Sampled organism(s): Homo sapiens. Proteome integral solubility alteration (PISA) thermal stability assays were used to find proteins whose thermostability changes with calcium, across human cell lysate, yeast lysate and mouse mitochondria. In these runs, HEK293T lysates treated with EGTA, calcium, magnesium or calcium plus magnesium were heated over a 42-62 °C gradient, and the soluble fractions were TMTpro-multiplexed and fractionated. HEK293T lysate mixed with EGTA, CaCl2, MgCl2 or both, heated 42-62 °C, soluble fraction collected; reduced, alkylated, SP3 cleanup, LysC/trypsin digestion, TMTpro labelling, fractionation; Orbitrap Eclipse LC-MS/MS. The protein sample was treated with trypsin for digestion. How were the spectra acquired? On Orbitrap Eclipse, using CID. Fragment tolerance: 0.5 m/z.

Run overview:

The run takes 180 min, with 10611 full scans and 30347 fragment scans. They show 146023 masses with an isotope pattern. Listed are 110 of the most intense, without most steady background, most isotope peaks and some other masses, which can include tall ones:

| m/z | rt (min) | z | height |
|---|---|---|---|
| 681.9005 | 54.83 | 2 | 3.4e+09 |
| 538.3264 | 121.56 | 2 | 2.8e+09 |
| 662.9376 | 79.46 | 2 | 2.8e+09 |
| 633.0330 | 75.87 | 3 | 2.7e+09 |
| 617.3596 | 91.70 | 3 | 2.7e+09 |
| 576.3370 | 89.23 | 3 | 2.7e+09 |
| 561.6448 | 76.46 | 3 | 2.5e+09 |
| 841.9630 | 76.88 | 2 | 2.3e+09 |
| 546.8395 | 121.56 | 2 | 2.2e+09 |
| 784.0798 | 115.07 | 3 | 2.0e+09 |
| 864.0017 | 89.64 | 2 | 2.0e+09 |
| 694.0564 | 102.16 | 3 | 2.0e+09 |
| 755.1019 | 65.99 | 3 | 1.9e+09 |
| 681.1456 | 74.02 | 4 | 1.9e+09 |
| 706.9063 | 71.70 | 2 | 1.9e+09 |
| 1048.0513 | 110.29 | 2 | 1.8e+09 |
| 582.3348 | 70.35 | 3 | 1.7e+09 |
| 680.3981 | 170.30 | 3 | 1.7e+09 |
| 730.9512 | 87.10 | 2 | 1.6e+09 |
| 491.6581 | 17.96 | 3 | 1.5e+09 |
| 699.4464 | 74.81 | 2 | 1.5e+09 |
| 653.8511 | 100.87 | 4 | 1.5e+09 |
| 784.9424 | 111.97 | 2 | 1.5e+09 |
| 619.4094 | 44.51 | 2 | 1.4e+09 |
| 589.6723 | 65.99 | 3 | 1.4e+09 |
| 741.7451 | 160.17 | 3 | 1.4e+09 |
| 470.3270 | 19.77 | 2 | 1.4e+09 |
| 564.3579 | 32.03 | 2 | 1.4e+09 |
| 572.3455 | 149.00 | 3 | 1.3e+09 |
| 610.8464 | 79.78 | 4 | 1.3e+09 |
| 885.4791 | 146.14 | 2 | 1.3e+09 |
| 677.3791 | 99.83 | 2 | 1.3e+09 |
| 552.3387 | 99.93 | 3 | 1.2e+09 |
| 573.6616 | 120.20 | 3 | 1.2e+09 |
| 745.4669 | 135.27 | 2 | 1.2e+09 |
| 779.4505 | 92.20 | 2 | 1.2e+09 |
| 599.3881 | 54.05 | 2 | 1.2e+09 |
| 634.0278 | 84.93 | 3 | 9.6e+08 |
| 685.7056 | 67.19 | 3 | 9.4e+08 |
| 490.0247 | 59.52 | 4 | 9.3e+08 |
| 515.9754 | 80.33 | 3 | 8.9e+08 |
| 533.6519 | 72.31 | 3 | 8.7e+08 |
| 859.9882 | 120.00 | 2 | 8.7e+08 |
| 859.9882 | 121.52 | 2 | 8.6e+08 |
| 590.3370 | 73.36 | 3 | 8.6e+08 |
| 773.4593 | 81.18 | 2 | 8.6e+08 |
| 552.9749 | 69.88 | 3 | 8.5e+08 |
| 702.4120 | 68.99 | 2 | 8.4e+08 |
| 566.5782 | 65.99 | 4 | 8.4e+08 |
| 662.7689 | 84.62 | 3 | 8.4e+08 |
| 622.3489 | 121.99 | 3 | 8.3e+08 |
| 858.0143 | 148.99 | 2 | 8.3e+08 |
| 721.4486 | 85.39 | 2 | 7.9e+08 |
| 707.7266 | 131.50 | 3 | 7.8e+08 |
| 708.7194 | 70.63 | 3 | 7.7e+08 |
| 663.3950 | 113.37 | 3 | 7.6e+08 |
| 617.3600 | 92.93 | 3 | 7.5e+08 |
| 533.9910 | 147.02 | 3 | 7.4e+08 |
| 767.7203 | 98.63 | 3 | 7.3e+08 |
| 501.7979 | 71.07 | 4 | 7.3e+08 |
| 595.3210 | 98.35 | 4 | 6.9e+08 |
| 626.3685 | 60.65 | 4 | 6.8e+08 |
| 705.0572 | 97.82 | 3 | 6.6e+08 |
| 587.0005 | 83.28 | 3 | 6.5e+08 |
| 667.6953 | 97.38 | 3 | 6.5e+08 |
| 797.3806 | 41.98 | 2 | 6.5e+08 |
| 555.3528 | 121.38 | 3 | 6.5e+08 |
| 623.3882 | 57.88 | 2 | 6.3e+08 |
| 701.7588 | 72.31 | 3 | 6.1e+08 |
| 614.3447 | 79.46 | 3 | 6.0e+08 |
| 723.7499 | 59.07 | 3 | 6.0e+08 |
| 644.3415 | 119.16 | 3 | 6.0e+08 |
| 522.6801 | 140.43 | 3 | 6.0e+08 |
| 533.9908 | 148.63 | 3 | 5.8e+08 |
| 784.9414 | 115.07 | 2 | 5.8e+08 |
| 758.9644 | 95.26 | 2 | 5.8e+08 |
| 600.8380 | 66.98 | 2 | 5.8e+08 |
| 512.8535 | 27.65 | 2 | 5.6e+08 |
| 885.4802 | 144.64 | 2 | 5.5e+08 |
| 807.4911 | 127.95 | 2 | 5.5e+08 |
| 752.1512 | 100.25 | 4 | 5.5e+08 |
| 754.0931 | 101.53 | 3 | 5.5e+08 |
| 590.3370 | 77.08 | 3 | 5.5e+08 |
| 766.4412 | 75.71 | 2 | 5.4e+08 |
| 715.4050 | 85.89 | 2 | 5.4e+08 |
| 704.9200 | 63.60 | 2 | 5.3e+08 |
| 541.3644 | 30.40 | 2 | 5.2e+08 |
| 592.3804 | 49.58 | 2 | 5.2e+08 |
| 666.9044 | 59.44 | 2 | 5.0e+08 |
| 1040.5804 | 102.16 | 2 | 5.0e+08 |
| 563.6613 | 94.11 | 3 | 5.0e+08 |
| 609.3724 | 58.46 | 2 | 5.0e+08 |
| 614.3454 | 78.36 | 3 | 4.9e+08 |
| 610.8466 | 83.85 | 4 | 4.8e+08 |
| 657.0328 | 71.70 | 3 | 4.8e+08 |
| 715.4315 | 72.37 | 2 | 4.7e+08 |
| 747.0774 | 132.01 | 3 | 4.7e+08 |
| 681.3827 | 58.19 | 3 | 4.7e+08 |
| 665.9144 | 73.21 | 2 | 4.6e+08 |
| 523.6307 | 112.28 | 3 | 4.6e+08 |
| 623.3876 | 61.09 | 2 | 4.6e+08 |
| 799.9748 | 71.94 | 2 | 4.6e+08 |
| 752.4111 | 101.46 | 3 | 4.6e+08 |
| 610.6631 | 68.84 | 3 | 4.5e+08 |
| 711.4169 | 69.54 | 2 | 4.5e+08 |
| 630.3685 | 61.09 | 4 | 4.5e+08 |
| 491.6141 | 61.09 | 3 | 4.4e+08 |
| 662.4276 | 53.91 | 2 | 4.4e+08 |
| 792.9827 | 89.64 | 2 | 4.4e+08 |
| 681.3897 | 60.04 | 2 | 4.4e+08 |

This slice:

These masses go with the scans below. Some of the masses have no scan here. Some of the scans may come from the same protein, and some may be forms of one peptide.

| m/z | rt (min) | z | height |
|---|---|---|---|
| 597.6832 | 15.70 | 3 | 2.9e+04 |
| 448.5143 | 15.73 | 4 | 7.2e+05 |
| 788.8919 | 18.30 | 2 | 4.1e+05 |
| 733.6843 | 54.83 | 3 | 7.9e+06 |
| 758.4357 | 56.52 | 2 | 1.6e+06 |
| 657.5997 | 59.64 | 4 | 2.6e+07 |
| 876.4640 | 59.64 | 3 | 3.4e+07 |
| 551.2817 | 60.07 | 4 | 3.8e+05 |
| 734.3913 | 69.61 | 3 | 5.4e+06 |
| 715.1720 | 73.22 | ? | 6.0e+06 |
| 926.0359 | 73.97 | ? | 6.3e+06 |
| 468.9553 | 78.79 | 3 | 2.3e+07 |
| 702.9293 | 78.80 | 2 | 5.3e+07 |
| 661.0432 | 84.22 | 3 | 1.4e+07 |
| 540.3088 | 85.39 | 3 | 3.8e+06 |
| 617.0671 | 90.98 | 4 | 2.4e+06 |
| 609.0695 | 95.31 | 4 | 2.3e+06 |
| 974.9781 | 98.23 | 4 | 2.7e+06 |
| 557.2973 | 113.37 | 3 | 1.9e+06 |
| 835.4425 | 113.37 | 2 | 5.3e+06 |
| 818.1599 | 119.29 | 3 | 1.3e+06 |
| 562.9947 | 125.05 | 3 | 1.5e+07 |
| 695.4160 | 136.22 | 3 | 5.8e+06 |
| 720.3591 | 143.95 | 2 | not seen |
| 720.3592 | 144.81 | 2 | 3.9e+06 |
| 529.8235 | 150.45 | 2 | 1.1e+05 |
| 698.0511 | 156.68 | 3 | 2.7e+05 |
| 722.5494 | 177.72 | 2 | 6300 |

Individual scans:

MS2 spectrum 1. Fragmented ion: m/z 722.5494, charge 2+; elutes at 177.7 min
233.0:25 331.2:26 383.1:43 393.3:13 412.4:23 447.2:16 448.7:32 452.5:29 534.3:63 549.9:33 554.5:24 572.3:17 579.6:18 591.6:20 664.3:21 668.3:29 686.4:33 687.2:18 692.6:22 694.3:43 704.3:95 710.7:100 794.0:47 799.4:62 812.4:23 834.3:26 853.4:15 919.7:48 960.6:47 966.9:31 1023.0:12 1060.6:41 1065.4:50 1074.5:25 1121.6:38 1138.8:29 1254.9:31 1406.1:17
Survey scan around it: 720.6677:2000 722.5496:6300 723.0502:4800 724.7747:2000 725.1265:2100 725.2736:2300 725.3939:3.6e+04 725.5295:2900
Interpreted peaks: none made
Candidate: unassigned

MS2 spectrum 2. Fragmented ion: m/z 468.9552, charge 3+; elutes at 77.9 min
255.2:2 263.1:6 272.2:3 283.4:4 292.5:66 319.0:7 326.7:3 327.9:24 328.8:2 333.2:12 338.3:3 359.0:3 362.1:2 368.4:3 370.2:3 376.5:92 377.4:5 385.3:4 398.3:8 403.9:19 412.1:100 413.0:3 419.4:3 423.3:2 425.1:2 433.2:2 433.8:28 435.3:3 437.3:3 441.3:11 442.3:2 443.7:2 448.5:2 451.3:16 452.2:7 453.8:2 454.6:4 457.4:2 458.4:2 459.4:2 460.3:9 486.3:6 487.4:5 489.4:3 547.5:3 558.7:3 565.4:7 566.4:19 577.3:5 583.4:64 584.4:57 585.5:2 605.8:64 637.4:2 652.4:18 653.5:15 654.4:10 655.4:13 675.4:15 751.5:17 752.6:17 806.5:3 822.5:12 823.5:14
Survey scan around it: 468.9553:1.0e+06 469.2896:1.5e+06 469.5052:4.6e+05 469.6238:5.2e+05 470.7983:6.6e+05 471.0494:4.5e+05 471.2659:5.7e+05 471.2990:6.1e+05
Interpreted peaks: 272.2 -> y2 +PR; 385.3 -> y3 +I; 486.3 -> y4 +T; 583.4 -> y5 +P; 292.5 -> y5^2; 327.9 -> y6^2 +A; 489.4 -> b2 +[+304.2071]-LA; 652.4 -> b3 +Y; 751.5 -> b4 +V; 376.5 -> b4^2; 822.5 -> b5 +A; 412.1 -> b5^2; 460.3 -> b6^2 +P; 565.4 -> y5-18; 566.4 -> y5-17; 451.3 -> b6-18^2
Candidate: [+304.2071]-LAYVAPTIPR (99%)
Source protein: Protein phosphatase 1 regulatory subunit 12A (PPP1R12A, O14974)

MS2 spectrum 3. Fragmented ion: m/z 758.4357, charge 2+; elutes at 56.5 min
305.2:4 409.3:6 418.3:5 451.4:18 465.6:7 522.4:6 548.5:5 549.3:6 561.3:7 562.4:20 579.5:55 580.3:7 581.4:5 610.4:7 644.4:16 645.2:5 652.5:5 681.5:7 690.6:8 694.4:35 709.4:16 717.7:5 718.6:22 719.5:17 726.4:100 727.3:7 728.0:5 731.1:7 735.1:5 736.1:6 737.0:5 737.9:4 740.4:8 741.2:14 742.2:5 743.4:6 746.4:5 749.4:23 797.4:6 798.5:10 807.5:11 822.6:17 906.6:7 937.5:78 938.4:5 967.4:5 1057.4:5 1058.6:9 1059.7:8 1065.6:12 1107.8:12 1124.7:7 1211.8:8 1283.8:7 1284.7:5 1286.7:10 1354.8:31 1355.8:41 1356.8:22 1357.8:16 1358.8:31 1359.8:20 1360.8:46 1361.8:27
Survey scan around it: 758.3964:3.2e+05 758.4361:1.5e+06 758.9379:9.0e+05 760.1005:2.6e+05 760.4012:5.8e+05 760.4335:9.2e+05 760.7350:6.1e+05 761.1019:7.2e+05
Interpreted peaks: 451.4 -> y1 +K[+304.2071]; 579.5 -> y2 +Q; 694.4 -> y3 +D; 807.5 -> y4 +I; 906.6 -> y5 +V; 1124.7 -> y6 +W[+31.9898]; 610.4 -> b2 +[+304.2071]-SW[+31.9898]; 709.4 -> b3 +V; 822.6 -> b4 +I; 937.5 -> b5 +D; 1065.6 -> b6 +Q; 561.3 -> y2-18; 562.4 -> y2-17; 681.5 -> a3; 749.4 -> p-18^2; 580.3 -> y2 13C; 938.4 -> b5 13C
Candidate: [+304.2071]-SW[+31.9898]VIDQK[+304.2071] (85%); something unlisted (15%)
Source protein: Obg-like ATPase 1 (OLA1, Q9NTK5)

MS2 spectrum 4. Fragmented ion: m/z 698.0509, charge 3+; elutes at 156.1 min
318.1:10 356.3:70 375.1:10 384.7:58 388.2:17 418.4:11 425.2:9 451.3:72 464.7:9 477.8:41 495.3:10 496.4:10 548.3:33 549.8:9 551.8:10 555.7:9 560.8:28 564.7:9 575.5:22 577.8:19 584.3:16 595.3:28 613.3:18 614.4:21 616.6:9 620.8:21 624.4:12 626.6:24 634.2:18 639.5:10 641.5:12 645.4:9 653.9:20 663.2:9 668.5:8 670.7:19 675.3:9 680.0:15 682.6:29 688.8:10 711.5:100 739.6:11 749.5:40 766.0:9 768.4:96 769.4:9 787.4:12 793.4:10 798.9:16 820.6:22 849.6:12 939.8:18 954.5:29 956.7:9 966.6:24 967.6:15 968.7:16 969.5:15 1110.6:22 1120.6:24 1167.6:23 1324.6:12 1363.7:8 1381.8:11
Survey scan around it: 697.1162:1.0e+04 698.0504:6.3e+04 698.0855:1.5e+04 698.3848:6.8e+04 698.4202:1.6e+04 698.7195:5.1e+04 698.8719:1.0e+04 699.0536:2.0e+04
Interpreted peaks: 451.3 -> y1 +K[+304.2071]; 614.4 -> y2 +Y; 711.5 -> y3 +P; 356.3 -> y3^2; 768.4 -> y4 +G; 384.7 -> y4^2; 954.5 -> y5 +W; 477.8 -> y5^2; 577.8 -> y7^2 +SL; 613.3 -> y8^2 +A; 749.5 -> y11^2 +NSA; 798.9 -> y12^2 +V; 939.8 -> y15^2 +PLA; 425.2 -> b4; 595.3 -> b6 +AV; 1381.8 -> b14; 1120.6 -> b12-18; 560.8 -> b12-18^2; 653.9 -> b13-18^2; 1363.7 -> b14-18; 769.4 -> y4 13C
Candidate: [+42.0106]-ATPLAVNSAASLWGPYK[+304.2071] (99%)
Source protein: Nuclear pore complex protein Nup205 (NUP205, Q92621)

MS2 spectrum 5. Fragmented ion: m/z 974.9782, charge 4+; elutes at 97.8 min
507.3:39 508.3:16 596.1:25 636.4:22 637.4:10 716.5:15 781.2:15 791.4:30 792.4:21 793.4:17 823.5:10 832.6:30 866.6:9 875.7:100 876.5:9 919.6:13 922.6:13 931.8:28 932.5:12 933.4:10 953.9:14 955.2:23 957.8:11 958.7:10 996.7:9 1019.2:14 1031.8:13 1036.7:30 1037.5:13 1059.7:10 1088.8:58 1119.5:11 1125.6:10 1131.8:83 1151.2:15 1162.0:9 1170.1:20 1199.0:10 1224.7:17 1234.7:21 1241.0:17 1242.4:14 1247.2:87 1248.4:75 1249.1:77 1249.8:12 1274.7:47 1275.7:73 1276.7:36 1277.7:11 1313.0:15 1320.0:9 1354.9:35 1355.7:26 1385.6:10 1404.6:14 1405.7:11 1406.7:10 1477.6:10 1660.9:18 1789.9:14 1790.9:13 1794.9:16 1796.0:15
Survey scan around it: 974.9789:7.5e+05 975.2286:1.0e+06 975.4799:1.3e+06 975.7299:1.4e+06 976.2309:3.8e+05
Interpreted peaks: 791.4 -> y6; 1274.7 -> y11; 507.3 -> b2 +[+304.2071]-SD; 636.4 -> b3 +E; 596.1 -> b8^2; 781.2 -> b12^2; 832.6 -> b18^3; 1660.9 -> b26^2; 1385.6 -> y12-18; 1224.7 -> y19-18^2; 922.6 -> b15-18^2; 932.5 -> a6; 1031.8 -> b17^2 or y25^3; 508.3 -> b2 13C; 637.4 -> b3 13C
Candidate: [+304.2071]-SDEPARDDAAVETAEEAK[+304.2071]EPAEADITELC[+57.0215]R (90%)
Source protein: Biogenesis of lysosome-related organelles complex 1 subunit 2 (BLOC1S2, Q6QNY1)

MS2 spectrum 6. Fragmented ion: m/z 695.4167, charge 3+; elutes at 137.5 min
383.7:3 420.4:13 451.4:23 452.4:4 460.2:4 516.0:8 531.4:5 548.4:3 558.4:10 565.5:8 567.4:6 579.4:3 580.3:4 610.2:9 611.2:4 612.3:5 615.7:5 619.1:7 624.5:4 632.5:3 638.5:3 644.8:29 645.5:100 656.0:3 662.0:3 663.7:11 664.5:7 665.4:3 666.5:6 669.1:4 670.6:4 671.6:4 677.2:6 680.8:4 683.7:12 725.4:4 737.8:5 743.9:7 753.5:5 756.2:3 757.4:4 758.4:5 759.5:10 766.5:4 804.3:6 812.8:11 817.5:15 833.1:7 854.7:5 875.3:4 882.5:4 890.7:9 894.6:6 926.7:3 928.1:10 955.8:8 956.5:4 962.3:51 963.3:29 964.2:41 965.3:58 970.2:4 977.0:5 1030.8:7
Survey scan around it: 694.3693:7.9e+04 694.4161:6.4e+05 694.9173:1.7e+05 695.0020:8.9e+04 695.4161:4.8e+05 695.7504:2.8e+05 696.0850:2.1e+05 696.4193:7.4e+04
Interpreted peaks: 451.4 -> y1 +K[+304.2071]; 1030.8 -> y3 +FK[+304.2071]; 516.0 -> y3^2; 565.5 -> y4^2 +V; 759.5 -> y7^2 +WTT; 420.4 -> b1 +[+304.2071]-D; 567.4 -> b2 +F; 753.5 -> b3 +W; 817.5 -> b8^2; 725.4 -> a3; 452.4 -> y1 13C
Candidate: [+304.2071]-DFWTTVFK[+304.2071]K[+304.2071] (90%)
Source protein: Trafficking protein particle complex subunit 6B (TRAPPC6B, Q86SZ2)

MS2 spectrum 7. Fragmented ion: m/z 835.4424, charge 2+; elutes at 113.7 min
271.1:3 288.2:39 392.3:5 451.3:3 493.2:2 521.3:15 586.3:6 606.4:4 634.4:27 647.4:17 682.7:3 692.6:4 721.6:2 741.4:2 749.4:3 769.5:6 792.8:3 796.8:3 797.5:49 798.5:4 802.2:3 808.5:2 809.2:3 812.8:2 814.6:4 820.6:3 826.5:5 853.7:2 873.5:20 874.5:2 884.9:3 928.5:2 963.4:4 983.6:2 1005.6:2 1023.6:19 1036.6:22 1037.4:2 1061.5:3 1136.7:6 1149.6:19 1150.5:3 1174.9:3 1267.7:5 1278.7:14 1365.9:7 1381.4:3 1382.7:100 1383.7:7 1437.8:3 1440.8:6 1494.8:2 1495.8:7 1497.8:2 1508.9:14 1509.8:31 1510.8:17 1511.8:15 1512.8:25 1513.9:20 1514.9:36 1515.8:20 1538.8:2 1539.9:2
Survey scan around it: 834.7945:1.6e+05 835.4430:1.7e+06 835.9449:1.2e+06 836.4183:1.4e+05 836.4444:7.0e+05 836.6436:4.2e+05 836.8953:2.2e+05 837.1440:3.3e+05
Interpreted peaks: 288.2 -> y2 +LR; 647.4 -> y5 +LMD; 873.5 -> y7 +PE; 1036.6 -> y8 +Y; 1149.6 -> y9 +I; 1278.7 -> y10 +E; 392.3 -> b1 +[+304.2071]-S; 521.3 -> b2 +E; 634.4 -> b3 +I; 797.5 -> b4 +Y; 1023.6 -> b6 +PE; 1136.7 -> b7 +L; 1267.7 -> b8 +M; 1382.7 -> b9 +D; 1495.8 -> b10 +L; 271.1 -> y2-17; 1005.6 -> b6-18; 606.4 -> a3; 769.5 -> a4; 826.5 -> p-18^2; 798.5 -> b4 13C; 874.5 -> y7 13C; 1150.5 -> y9 13C; 1383.7 -> b9 13C
Candidate: [+304.2071]-SEIYPELMDLR (99%)
Source protein: Glycerophosphocholine phosphodiesterase GPCPD1 (GPCPD1, Q9NPB8)

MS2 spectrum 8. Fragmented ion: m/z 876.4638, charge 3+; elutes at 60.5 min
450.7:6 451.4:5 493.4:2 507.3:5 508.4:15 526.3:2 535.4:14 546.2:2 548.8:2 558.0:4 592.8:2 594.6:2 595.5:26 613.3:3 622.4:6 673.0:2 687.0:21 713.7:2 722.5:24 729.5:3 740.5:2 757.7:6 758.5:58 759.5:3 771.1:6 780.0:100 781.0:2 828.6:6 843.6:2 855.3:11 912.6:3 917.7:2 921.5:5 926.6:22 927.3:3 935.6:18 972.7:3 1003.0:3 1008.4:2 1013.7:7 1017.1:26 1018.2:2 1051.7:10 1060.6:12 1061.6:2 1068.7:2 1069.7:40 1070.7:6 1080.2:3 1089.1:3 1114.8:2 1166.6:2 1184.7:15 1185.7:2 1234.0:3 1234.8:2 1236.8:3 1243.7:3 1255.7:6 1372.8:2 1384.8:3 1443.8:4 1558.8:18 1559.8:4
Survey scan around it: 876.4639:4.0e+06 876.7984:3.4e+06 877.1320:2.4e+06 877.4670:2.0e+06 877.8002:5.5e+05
Interpreted peaks: 451.4 -> y1 +K[+304.2071]; 508.4 -> y2 +G; 595.5 -> y3 +S; 758.5 -> y4 +Y; 972.7 -> y6 +TI; 1069.7 -> y7 +P; 535.4 -> y7^2; 1184.7 -> y8 +D; 1255.7 -> y9 +A; 1384.8 -> y10 +E; 757.7 -> y11^2 +E; 729.5 -> b4; 843.6 -> b5 +N; 1013.7 -> b7 +GI; 507.3 -> b7^2; 1114.8 -> b8 +T; 558.0 -> b8^2; 1243.7 -> b9 +E; 622.4 -> b9^2; 1372.8 -> b10 +E; 687.0 -> b10^2; 1443.8 -> b11 +A; 722.5 -> b11^2; 1558.8 -> b12 +D; 780.0 -> b12^2; 828.6 -> b13^2 +P; 935.6 -> b15^2 +TI; 1017.1 -> b16^2 +Y; 1060.6 -> b17^2 +S; 1089.1 -> b18^2 +G; 1166.6 -> y8-18; 926.6 -> b15-18^2; 1080.2 -> b18-18^2; 1051.7 -> y7-18 or b17-18^2; 759.5 -> y4 13C; 1070.7 -> y7 13C; 1185.7 -> y8 13C; 1559.8 -> b12 13C
Candidate: [+304.2071]-THSVNGITEEADPTIYSGK[+304.2071] (99%)
Source protein: Cold shock domain-containing protein E1 (CSDE1, O75534)

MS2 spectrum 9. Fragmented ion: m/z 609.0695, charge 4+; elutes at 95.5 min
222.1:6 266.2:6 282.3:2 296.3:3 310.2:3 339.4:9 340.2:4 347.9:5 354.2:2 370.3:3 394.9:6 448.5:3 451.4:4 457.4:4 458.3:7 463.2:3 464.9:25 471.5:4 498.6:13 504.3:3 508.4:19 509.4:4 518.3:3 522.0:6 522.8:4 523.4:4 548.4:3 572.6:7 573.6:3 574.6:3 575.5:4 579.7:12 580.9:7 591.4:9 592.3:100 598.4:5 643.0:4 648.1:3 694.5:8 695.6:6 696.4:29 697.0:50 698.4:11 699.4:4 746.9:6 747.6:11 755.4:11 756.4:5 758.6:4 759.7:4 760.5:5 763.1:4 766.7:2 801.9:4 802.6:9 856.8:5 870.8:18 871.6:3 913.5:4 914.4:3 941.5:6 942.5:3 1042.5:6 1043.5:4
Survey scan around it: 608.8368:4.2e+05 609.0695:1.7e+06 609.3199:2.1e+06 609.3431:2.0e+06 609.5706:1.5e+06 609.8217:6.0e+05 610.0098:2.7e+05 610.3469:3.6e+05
Interpreted peaks: 451.4 -> y1 +K[+304.2071]; 508.4 -> y2 +G; 694.5 -> y3 +W; 591.4 -> y8^2; 648.1 -> y9^2 +L; 696.4 -> y10^2 +P; 464.9 -> y10^3; 498.6 -> y11^3 +T; 579.7 -> y13^3 +GW; 698.4 -> b3 +[+304.2071]-DYD; 755.4 -> b4 +G; 941.5 -> b5 +W; 1042.5 -> b6 +T; 801.9 -> b12^2; 870.8 -> b13^2 +H; 509.4 -> y2 13C; 699.4 -> b3 13C; 756.4 -> b4 13C; 942.5 -> b5 13C; 1043.5 -> b6 13C
Candidate: [+304.2071]-DYDGWTPLHAAAHWGK[+304.2071] (99%)
Source protein: Protein phosphatase 1 regulatory subunit 12A (PPP1R12A, O14974)

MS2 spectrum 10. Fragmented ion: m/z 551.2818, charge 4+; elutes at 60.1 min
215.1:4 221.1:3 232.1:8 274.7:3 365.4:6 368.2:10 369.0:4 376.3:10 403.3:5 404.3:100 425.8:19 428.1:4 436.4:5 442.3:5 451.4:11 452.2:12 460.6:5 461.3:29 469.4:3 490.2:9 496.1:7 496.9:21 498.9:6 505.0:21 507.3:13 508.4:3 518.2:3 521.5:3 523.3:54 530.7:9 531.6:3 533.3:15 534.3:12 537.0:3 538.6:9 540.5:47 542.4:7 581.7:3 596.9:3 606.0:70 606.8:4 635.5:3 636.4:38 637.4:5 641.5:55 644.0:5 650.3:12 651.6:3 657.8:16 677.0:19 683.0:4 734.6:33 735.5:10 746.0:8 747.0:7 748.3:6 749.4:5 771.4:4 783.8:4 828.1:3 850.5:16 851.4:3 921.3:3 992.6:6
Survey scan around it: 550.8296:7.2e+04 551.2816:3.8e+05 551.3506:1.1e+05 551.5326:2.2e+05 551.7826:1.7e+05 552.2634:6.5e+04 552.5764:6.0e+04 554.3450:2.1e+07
Interpreted peaks: 232.1 -> y2 +GR; 505.0 -> y9^2; 540.5 -> y10^2 +A; 606.0 -> y11^2 +M; 404.3 -> y11^3; 641.5 -> y12^2 +A; 734.6 -> y14^2 +DA; 523.3 -> y15^3 +V; 436.4 -> b1 +[+304.2071]-M; 507.3 -> b2 +A; 636.4 -> b3 +E; 368.2 -> b4^2 +V; 850.5 -> b5 +D; 425.8 -> b5^2; 921.3 -> b6 +A; 461.3 -> b6^2; 992.6 -> b7 +A; 657.8 -> b16^3; 442.3 -> y4-18; 677.0 -> y13^2 or b17^3; 508.4 -> b2 13C; 637.4 -> b3 13C; 851.4 -> b5 13C
Candidate: [+304.2071]-MAEVDAAMAARPHSIDGR (99%)
Source protein: Heterogeneous nuclear ribonucleoproteins A2/B1 (HNRNPA2B1, P22626)

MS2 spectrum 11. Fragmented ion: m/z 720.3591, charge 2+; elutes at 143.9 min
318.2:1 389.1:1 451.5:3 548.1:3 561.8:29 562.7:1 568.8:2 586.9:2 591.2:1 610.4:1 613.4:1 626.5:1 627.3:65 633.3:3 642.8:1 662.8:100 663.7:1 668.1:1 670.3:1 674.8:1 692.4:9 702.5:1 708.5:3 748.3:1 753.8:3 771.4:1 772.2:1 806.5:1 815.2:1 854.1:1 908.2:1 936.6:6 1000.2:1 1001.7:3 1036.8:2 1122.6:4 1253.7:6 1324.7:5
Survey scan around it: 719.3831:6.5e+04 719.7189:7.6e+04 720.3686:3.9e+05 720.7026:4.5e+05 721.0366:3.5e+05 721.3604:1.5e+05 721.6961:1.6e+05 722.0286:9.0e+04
Interpreted peaks: 318.2 -> y3 +MAP; 692.4 -> b3 +[+304.2071]-QQM; 936.6 -> b5 +PF; 1122.6 -> b6 +W; 1253.7 -> b7 +M; 1324.7 -> b8 +A; 633.3 -> y5-18
Candidate: [+304.2071]-QQMPFWMAP (99%)
Source protein: KH homology domain-containing protein 4 (KHDC4, Q7Z7F0)

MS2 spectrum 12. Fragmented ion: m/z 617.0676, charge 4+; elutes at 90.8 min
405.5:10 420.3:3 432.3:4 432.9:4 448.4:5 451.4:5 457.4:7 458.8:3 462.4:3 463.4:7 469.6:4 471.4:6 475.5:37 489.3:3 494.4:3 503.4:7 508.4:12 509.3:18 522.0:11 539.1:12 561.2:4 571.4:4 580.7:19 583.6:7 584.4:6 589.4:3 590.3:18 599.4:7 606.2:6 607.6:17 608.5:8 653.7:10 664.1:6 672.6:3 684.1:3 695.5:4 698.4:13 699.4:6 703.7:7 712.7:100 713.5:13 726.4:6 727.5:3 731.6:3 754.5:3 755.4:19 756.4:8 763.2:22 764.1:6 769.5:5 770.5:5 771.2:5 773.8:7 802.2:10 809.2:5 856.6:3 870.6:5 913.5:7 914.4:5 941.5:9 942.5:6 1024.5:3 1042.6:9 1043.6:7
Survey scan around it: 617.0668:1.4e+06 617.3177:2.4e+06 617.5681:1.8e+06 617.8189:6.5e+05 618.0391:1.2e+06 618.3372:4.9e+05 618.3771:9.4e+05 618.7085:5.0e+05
Relative to scan 9, this peptide measures about 31.99 Da heavier. Recurring here: scan 9's b3, b4, b5, b6, b12^2, y1 and y2. Shifted by that mass, divided by the ion's charge: scan 9's y3 to 726.4, y8^2 to 607.6, y10^2 to 712.7, y10^3 to 475.5, y11^3 to 509.3.
Interpreted peaks: 451.4 -> y1 +K[+304.2071]; 508.4 -> y2 +G; 726.4 -> y3 +W[+31.9898]; 539.1 -> y7^2; 607.6 -> y8^2 +H; 405.5 -> y8^3; 712.7 -> y10^2 +PL; 475.5 -> y10^3; 763.2 -> y11^2 +T; 509.3 -> y11^3; 590.3 -> y13^3 +GW; 420.3 -> b1 +[+304.2071]-D; 698.4 -> b3 +YD; 755.4 -> b4 +G; 941.5 -> b5 +W; 1042.6 -> b6 +T; 522.0 -> b6^2; 802.2 -> b12^2; 580.7 -> b13^3 +H; 653.7 -> b14^3 +W[+31.9898]; 1024.5 -> b6-18; 699.4 -> b3 13C; 727.5 -> y3 13C; 756.4 -> b4 13C; 942.5 -> b5 13C; 1043.6 -> b6 13C
Candidate: [+304.2071]-DYDGWTPLHAAAHW[+31.9898]GK[+304.2071] (90%)
Source protein: Protein phosphatase 1 regulatory subunit 12A (PPP1R12A, O14974)

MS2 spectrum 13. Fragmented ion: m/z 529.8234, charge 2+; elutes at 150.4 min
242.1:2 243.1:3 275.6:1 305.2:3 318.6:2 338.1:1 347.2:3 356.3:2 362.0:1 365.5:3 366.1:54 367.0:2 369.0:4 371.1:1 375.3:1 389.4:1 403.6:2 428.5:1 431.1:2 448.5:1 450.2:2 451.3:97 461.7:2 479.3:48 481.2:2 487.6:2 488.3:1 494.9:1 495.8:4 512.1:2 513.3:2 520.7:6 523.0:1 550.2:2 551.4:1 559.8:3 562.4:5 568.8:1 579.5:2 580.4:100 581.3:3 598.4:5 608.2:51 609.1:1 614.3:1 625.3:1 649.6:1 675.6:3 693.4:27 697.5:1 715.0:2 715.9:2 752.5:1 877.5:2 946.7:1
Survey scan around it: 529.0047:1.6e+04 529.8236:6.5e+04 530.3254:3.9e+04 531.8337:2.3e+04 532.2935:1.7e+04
Interpreted peaks: none made
Candidate: no confident match

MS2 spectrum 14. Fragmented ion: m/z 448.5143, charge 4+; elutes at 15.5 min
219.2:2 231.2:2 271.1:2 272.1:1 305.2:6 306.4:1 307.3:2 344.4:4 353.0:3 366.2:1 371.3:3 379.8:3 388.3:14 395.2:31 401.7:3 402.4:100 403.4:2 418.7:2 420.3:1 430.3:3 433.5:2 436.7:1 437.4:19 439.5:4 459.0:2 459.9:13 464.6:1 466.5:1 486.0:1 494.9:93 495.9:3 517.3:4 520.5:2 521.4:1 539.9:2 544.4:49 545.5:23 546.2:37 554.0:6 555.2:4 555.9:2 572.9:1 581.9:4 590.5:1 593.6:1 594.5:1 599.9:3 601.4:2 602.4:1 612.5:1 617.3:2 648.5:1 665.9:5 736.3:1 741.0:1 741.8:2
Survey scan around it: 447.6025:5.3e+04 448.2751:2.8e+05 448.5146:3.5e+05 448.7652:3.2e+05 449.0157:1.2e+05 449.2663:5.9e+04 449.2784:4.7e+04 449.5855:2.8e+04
Interpreted peaks: 402.4 -> y4^2; 459.9 -> y5^2 +D; 517.3 -> y6^2 +D; 581.9 -> y7^2 +E; 388.3 -> y7^3; 665.9 -> y9^2 +PA; 231.2 -> b1^2 +[+304.2071]-R; 379.8 -> b4^2 +PAE; 437.4 -> b5^2 +D; 494.9 -> b6^2 +D; 544.4 -> b7^2 +V; 601.4 -> a3
Candidate: [+304.2071]-RPAEDDVPRK[+304.2071] (99%)
Source protein: Transcription elongation factor A protein-like 4 (TCEAL4, Q96EI5)

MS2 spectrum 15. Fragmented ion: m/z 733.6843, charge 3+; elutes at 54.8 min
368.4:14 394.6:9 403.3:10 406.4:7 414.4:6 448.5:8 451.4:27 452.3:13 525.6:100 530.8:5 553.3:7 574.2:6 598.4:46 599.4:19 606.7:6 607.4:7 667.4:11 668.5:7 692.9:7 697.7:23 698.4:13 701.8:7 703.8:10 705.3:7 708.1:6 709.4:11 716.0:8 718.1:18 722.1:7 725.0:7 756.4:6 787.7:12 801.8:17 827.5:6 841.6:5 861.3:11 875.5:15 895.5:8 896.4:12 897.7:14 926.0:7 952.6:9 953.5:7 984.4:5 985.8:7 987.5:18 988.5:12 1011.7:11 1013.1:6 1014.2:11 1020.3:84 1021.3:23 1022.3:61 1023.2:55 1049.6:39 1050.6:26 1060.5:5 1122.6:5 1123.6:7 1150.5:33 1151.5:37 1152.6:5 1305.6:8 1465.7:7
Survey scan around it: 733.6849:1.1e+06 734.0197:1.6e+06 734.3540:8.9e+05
Interpreted peaks: 451.4 -> y1 +K[+304.2071]; 598.4 -> y2 +F; 368.4 -> y3^2 +H; 895.5 -> y4 +C[+57.0215]; 448.5 -> y4^2; 952.6 -> y5 +G; 1049.6 -> y6 +P; 525.6 -> y6^2; 606.7 -> y7^2 +Y; 897.7 -> y11^2; 406.4 -> b1 +[+304.2071]-T; 553.3 -> b2 +F; 667.4 -> b3 +N; 827.5 -> b4 +C[+57.0215]; 987.5 -> b5 +C[+57.0215]; 1150.5 -> b6 +Y; 801.8 -> b10^2; 599.4 -> y2 13C; 988.5 -> b5 13C; 1050.6 -> y6 13C
Candidate: [+304.2071]-TFNC[+57.0215]C[+57.0215]YPGC[+57.0215]HFK[+304.2071] (99%)
Source protein: Zinc finger protein 64 (ZFP64, Q9NTW7)

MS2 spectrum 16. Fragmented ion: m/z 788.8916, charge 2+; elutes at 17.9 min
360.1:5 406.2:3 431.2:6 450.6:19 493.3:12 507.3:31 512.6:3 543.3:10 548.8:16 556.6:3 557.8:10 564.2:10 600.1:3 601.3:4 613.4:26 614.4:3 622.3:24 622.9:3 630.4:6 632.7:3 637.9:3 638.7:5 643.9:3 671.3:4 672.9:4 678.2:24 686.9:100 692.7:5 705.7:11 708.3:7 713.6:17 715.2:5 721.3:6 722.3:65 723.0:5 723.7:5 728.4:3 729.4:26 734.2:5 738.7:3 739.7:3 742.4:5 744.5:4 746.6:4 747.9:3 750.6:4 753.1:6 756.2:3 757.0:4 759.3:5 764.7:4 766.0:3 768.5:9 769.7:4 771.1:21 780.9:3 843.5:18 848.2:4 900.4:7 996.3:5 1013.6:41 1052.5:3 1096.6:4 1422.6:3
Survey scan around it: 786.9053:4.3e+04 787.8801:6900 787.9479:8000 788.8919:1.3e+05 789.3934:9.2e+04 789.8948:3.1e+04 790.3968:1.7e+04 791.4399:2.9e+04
Compared with scan 8, the neutral mass is about 1050.60 Da lighter. The peaks in common include scan 8's b4, b5, b7, b7^2, b8^2, b9^2, b10^2 and b11^2.
Interpreted peaks: 564.2 -> y5; 406.2 -> b1 +[+304.2071]-T; 543.3 -> b2 +H; 630.4 -> b3 +S; 729.4 -> b4 +V; 843.5 -> b5 +N; 900.4 -> b6 +G; 1013.6 -> b7 +I; 507.3 -> b7^2; 557.8 -> b8^2 +T; 622.3 -> b9^2 +E; 686.9 -> b10^2 +E; 722.3 -> b11^2 +A; 1096.6 -> b8-18; 548.8 -> b8-18^2
Candidate: [+304.2071]-THSVNGITEEAD (99%)
Source protein: Cold shock domain-containing protein E1 (CSDE1, O75534)

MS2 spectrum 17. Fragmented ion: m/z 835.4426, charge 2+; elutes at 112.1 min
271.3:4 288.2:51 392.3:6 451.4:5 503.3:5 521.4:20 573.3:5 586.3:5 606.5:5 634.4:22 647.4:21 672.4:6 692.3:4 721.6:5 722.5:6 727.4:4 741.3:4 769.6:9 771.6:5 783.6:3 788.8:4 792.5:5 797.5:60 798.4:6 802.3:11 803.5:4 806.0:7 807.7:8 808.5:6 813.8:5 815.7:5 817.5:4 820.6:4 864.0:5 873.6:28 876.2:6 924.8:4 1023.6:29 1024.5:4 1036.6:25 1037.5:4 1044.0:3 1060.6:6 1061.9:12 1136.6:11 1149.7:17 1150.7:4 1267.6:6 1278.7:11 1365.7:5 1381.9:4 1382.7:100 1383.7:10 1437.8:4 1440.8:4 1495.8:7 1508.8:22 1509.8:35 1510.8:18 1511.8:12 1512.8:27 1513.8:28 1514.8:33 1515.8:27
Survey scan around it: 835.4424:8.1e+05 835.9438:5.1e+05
The same precursor as scan 7, but 2 min earlier. Recurring here: that scan's b9, b10, y2, y5, y7, y8, y9 and y10.
Interpreted peaks: 288.2 -> y2 +LR; 647.4 -> y5 +LMD; 873.6 -> y7 +PE; 1036.6 -> y8 +Y; 1149.7 -> y9 +I; 1278.7 -> y10 +E; 392.3 -> b1 +[+304.2071]-S; 521.4 -> b2 +E; 634.4 -> b3 +I; 797.5 -> b4 +Y; 1023.6 -> b6 +PE; 1136.6 -> b7 +L; 1267.6 -> b8 +M; 1382.7 -> b9 +D; 1495.8 -> b10 +L; 503.3 -> b2-18; 1365.7 -> b9-17; 606.5 -> a3; 769.6 -> a4; 798.4 -> b4 13C; 1024.5 -> b6 13C; 1037.5 -> y8 13C; 1150.7 -> y9 13C; 1383.7 -> b9 13C
Candidate: [+304.2071]-SEIYPELMDLR (99%)
Source protein: Glycerophosphocholine phosphodiesterase GPCPD1 (GPCPD1, Q9NPB8)

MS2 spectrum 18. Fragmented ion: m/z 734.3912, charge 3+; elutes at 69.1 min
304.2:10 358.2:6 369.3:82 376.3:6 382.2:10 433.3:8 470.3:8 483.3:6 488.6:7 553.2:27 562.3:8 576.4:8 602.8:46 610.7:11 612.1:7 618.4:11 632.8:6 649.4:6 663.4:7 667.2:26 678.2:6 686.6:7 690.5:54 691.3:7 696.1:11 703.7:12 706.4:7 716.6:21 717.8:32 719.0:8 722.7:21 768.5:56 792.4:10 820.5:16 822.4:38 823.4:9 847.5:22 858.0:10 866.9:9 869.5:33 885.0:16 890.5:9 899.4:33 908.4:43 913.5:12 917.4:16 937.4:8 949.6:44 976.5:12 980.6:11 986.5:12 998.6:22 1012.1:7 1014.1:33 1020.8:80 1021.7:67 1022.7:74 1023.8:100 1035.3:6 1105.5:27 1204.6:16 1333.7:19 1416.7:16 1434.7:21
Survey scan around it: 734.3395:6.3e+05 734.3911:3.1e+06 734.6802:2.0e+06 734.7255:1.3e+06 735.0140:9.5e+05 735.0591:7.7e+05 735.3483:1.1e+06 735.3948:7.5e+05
Interpreted peaks: 304.2 -> y2 +ER; 433.3 -> y3 +E; 562.3 -> y4 +E; 822.4 -> y6 +ME; 937.4 -> y7 +D; 792.4 -> y10^2 +TK[+304.2071]L; 913.5 -> y12^2 +LE; 376.3 -> b1 +[+304.2071]-A; 618.4 -> b3 +LE; 576.4 -> b5^2 +TK[+304.2071]; 632.8 -> b6^2 +L; 690.5 -> b7^2 +D; 820.5 -> b9^2 +ME; 885.0 -> b10^2 +E; 949.6 -> b11^2 +E; 1014.1 -> b12^2 +E; 823.4 -> y6 13C
Candidate: [+304.2071]-ALETK[+304.2071]LDMEEEER (99%)
Source protein: Kinesin-like protein KIF3A (KIF3A, Q9Y496)

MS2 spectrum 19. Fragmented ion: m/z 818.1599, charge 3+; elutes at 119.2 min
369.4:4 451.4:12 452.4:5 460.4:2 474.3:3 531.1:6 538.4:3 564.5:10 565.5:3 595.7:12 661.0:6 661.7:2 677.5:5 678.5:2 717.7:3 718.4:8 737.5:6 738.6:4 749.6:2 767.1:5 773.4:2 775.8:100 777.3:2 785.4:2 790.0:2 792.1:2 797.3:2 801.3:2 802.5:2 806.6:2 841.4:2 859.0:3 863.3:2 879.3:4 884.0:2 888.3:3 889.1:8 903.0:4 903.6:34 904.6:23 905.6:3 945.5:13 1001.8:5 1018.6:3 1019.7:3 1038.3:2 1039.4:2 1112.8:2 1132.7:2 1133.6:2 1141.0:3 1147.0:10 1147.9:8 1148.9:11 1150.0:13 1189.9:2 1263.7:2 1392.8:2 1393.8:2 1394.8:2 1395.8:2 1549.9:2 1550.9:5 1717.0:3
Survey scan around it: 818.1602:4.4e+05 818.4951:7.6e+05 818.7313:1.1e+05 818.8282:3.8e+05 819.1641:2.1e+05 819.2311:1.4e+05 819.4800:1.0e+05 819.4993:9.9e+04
Interpreted peaks: 451.4 -> y1 +K[+304.2071]; 564.5 -> y2 +L; 677.5 -> y3 +L; 903.6 -> y5 +PE; 1018.6 -> y6 +D; 1132.7 -> y7 +N; 1263.7 -> y8 +M; 1392.8 -> y9 +E; 737.5 -> b1 +[+304.2071]-K[+304.2071]; 369.4 -> b1^2; 474.3 -> b3^2 +PL; 531.1 -> b4^2 +L; 595.7 -> b5^2 +E; 661.0 -> b6^2 +M; 718.4 -> b7^2 +N; 1549.9 -> b8 +D; 775.8 -> b8^2; 1001.8 -> b12^2; 565.5 -> y2 13C; 678.5 -> y3 13C; 904.6 -> y5 13C
Candidate: [+304.2071]-K[+304.2071]PLLEMNDPELLK[+304.2071] (99%)
Source protein: Ribosome-releasing factor 2, mitochondrial (GFM2, Q969S9)

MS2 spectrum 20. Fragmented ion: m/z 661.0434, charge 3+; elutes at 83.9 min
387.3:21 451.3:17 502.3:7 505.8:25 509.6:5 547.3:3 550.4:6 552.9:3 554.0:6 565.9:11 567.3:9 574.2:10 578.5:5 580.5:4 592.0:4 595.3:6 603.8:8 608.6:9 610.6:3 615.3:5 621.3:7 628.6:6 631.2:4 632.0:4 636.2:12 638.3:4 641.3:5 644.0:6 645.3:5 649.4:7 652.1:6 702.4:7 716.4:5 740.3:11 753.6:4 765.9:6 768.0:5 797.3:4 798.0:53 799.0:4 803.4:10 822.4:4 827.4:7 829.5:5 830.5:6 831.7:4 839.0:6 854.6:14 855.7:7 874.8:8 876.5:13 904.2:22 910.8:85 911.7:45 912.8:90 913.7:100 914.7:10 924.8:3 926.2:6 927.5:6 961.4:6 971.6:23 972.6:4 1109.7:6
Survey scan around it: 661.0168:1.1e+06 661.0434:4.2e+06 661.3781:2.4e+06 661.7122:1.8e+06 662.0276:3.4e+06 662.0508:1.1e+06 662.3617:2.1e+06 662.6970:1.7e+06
Interpreted peaks: 387.3 -> y3 +LVR; 502.3 -> y4 +D; 971.6 -> y8; 702.4 -> y9^2 +K[+304.2071]; 768.0 -> y10^2 +M; 803.4 -> y11^2 +A; 578.5 -> b3 +[+304.2071]-AAM; 505.8 -> b4^2 +K[+304.2071]; 740.3 -> b8^2; 798.0 -> b9^2 +D; 854.6 -> b10^2 +L; 904.2 -> b11^2 +V; 550.4 -> a3; 972.6 -> y8 13C
Candidate: [+304.2071]-AAMK[+304.2071]PGWEDLVR (99%)
Source protein: Nuclear receptor coactivator 2 (NCOA2, Q15596)

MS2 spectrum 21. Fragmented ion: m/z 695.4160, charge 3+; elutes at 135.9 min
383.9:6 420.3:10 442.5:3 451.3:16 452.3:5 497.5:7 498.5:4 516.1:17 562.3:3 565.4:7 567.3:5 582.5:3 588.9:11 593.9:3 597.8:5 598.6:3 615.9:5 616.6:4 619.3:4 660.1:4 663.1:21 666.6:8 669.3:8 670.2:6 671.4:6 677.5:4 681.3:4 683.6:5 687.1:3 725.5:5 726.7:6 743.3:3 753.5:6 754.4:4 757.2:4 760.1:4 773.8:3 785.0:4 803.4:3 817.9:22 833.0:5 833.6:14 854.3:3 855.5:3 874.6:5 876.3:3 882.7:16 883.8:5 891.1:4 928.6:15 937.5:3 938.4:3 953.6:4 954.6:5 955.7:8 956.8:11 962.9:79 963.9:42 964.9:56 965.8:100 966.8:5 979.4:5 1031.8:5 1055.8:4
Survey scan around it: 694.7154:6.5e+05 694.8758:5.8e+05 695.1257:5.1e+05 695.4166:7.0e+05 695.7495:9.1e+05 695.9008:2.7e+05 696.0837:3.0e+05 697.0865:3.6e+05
Same precursor as scan 6, but 2 min earlier. Shared peaks include scan 6's b1, b2, b3, b8^2, y1 and y3^2.
Interpreted peaks: 451.3 -> y1 +K[+304.2071]; 516.1 -> y3^2 +FK[+304.2071]; 420.3 -> b1 +[+304.2071]-D; 567.3 -> b2 +F; 753.5 -> b3 +W; 854.3 -> b4 +T; 955.7 -> b5 +T; 817.9 -> b8^2 +VFK[+304.2071]; 452.3 -> y1 13C
Candidate: [+304.2071]-DFWTTVFK[+304.2071]K[+304.2071] (90%)
Source protein: Trafficking protein particle complex subunit 6B (TRAPPC6B, Q86SZ2)

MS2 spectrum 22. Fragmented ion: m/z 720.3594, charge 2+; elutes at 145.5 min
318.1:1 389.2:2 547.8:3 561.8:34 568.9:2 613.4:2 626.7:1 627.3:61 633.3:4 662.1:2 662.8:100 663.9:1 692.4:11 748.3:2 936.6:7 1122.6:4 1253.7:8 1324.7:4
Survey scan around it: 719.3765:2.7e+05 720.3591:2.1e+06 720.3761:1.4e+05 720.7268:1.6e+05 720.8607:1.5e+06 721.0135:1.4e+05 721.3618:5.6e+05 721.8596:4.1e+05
Same precursor as scan 11, but 2 min later. The peaks in common include scan 11's b3, b5, b6, b7 and b8.
Interpreted peaks: 748.3 -> y6; 692.4 -> b3 +[+304.2071]-QQM; 936.6 -> b5 +PF; 1122.6 -> b6 +W; 1253.7 -> b7 +M; 1324.7 -> b8 +A; 633.3 -> y5-18
Candidate: [+304.2071]-QQMPFWMAP (99%)
Source protein: KH homology domain-containing protein 4 (KHDC4, Q7Z7F0)

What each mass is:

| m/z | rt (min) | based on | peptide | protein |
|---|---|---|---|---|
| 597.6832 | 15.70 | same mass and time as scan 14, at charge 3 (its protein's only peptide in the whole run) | [+304.2071]-RPAEDDVPRK[+304.2071] | TCEAL4 (rests on one peptide) |
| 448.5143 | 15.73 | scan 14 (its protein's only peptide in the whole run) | [+304.2071]-RPAEDDVPRK[+304.2071] | TCEAL4 (rests on one peptide) |
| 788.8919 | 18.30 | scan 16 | [+304.2071]-THSVNGITEEAD | CSDE1 |
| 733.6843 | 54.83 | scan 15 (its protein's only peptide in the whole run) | [+304.2071]-TFNC[+57.0215]C[+57.0215]YPGC[+57.0215]HFK[+304.2071] | ZFP64 (rests on one peptide) |
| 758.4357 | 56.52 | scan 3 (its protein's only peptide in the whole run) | [+304.2071]-SW[+31.9898]VIDQK[+304.2071] | OLA1 (rests on one peptide) |
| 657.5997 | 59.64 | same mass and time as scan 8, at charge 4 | [+304.2071]-THSVNGITEEADPTIYSGK[+304.2071] | CSDE1 |
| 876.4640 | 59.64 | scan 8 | [+304.2071]-THSVNGITEEADPTIYSGK[+304.2071] | CSDE1 |
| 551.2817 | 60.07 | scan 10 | [+304.2071]-MAEVDAAMAARPHSIDGR | HNRNPA2B1 |
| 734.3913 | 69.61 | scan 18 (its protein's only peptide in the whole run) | [+304.2071]-ALETK[+304.2071]LDMEEEER | KIF3A (rests on one peptide) |
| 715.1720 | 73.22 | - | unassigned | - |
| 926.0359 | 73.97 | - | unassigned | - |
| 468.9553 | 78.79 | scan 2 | [+304.2071]-LAYVAPTIPR | PPP1R12A |
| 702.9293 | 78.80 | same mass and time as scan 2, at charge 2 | [+304.2071]-LAYVAPTIPR | PPP1R12A |
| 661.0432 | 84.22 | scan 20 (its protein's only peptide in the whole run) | [+304.2071]-AAMK[+304.2071]PGWEDLVR | NCOA2 (rests on one peptide) |
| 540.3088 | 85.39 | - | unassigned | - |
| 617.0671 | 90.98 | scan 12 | [+304.2071]-DYDGWTPLHAAAHW[+31.9898]GK[+304.2071] | PPP1R12A |
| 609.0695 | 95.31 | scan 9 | [+304.2071]-DYDGWTPLHAAAHWGK[+304.2071] | PPP1R12A |
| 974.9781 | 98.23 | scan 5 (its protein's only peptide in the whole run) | [+304.2071]-SDEPARDDAAVETAEEAK[+304.2071]EPAEADITELC[+57.0215]R | BLOC1S2 (rests on one peptide) |
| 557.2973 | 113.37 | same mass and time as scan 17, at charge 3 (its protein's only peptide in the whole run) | [+304.2071]-SEIYPELMDLR | GPCPD1 (rests on one peptide) |
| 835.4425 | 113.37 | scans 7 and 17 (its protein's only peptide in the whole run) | [+304.2071]-SEIYPELMDLR | GPCPD1 (rests on one peptide) |
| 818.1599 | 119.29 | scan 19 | [+304.2071]-K[+304.2071]PLLEMNDPELLK[+304.2071] | GFM2 |
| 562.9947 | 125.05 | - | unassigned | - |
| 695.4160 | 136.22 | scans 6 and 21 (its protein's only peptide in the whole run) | [+304.2071]-DFWTTVFK[+304.2071]K[+304.2071] | TRAPPC6B (rests on one peptide) |
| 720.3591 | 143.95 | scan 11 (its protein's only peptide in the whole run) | [+304.2071]-QQMPFWMAP | KHDC4 (rests on one peptide) |
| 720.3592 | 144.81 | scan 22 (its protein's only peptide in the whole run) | [+304.2071]-QQMPFWMAP | KHDC4 (rests on one peptide) |
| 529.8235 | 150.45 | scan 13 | unassigned | - |
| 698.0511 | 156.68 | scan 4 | [+42.0106]-ATPLAVNSAASLWGPYK[+304.2071] | NUP205 |
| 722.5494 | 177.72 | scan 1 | unassigned | - |

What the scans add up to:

- Scans 2, 9 and 12: 2 peptides of Protein phosphatase 1 regulatory subunit 12A (PPP1R12A, O14974). These scans cover residues 229-244 and 494-503 of its 1030 residues.
- Scans 8 and 16: 2 peptides of Cold shock domain-containing protein E1 (CSDE1, O75534). These scans cover residues 582-600 of its 798 residues.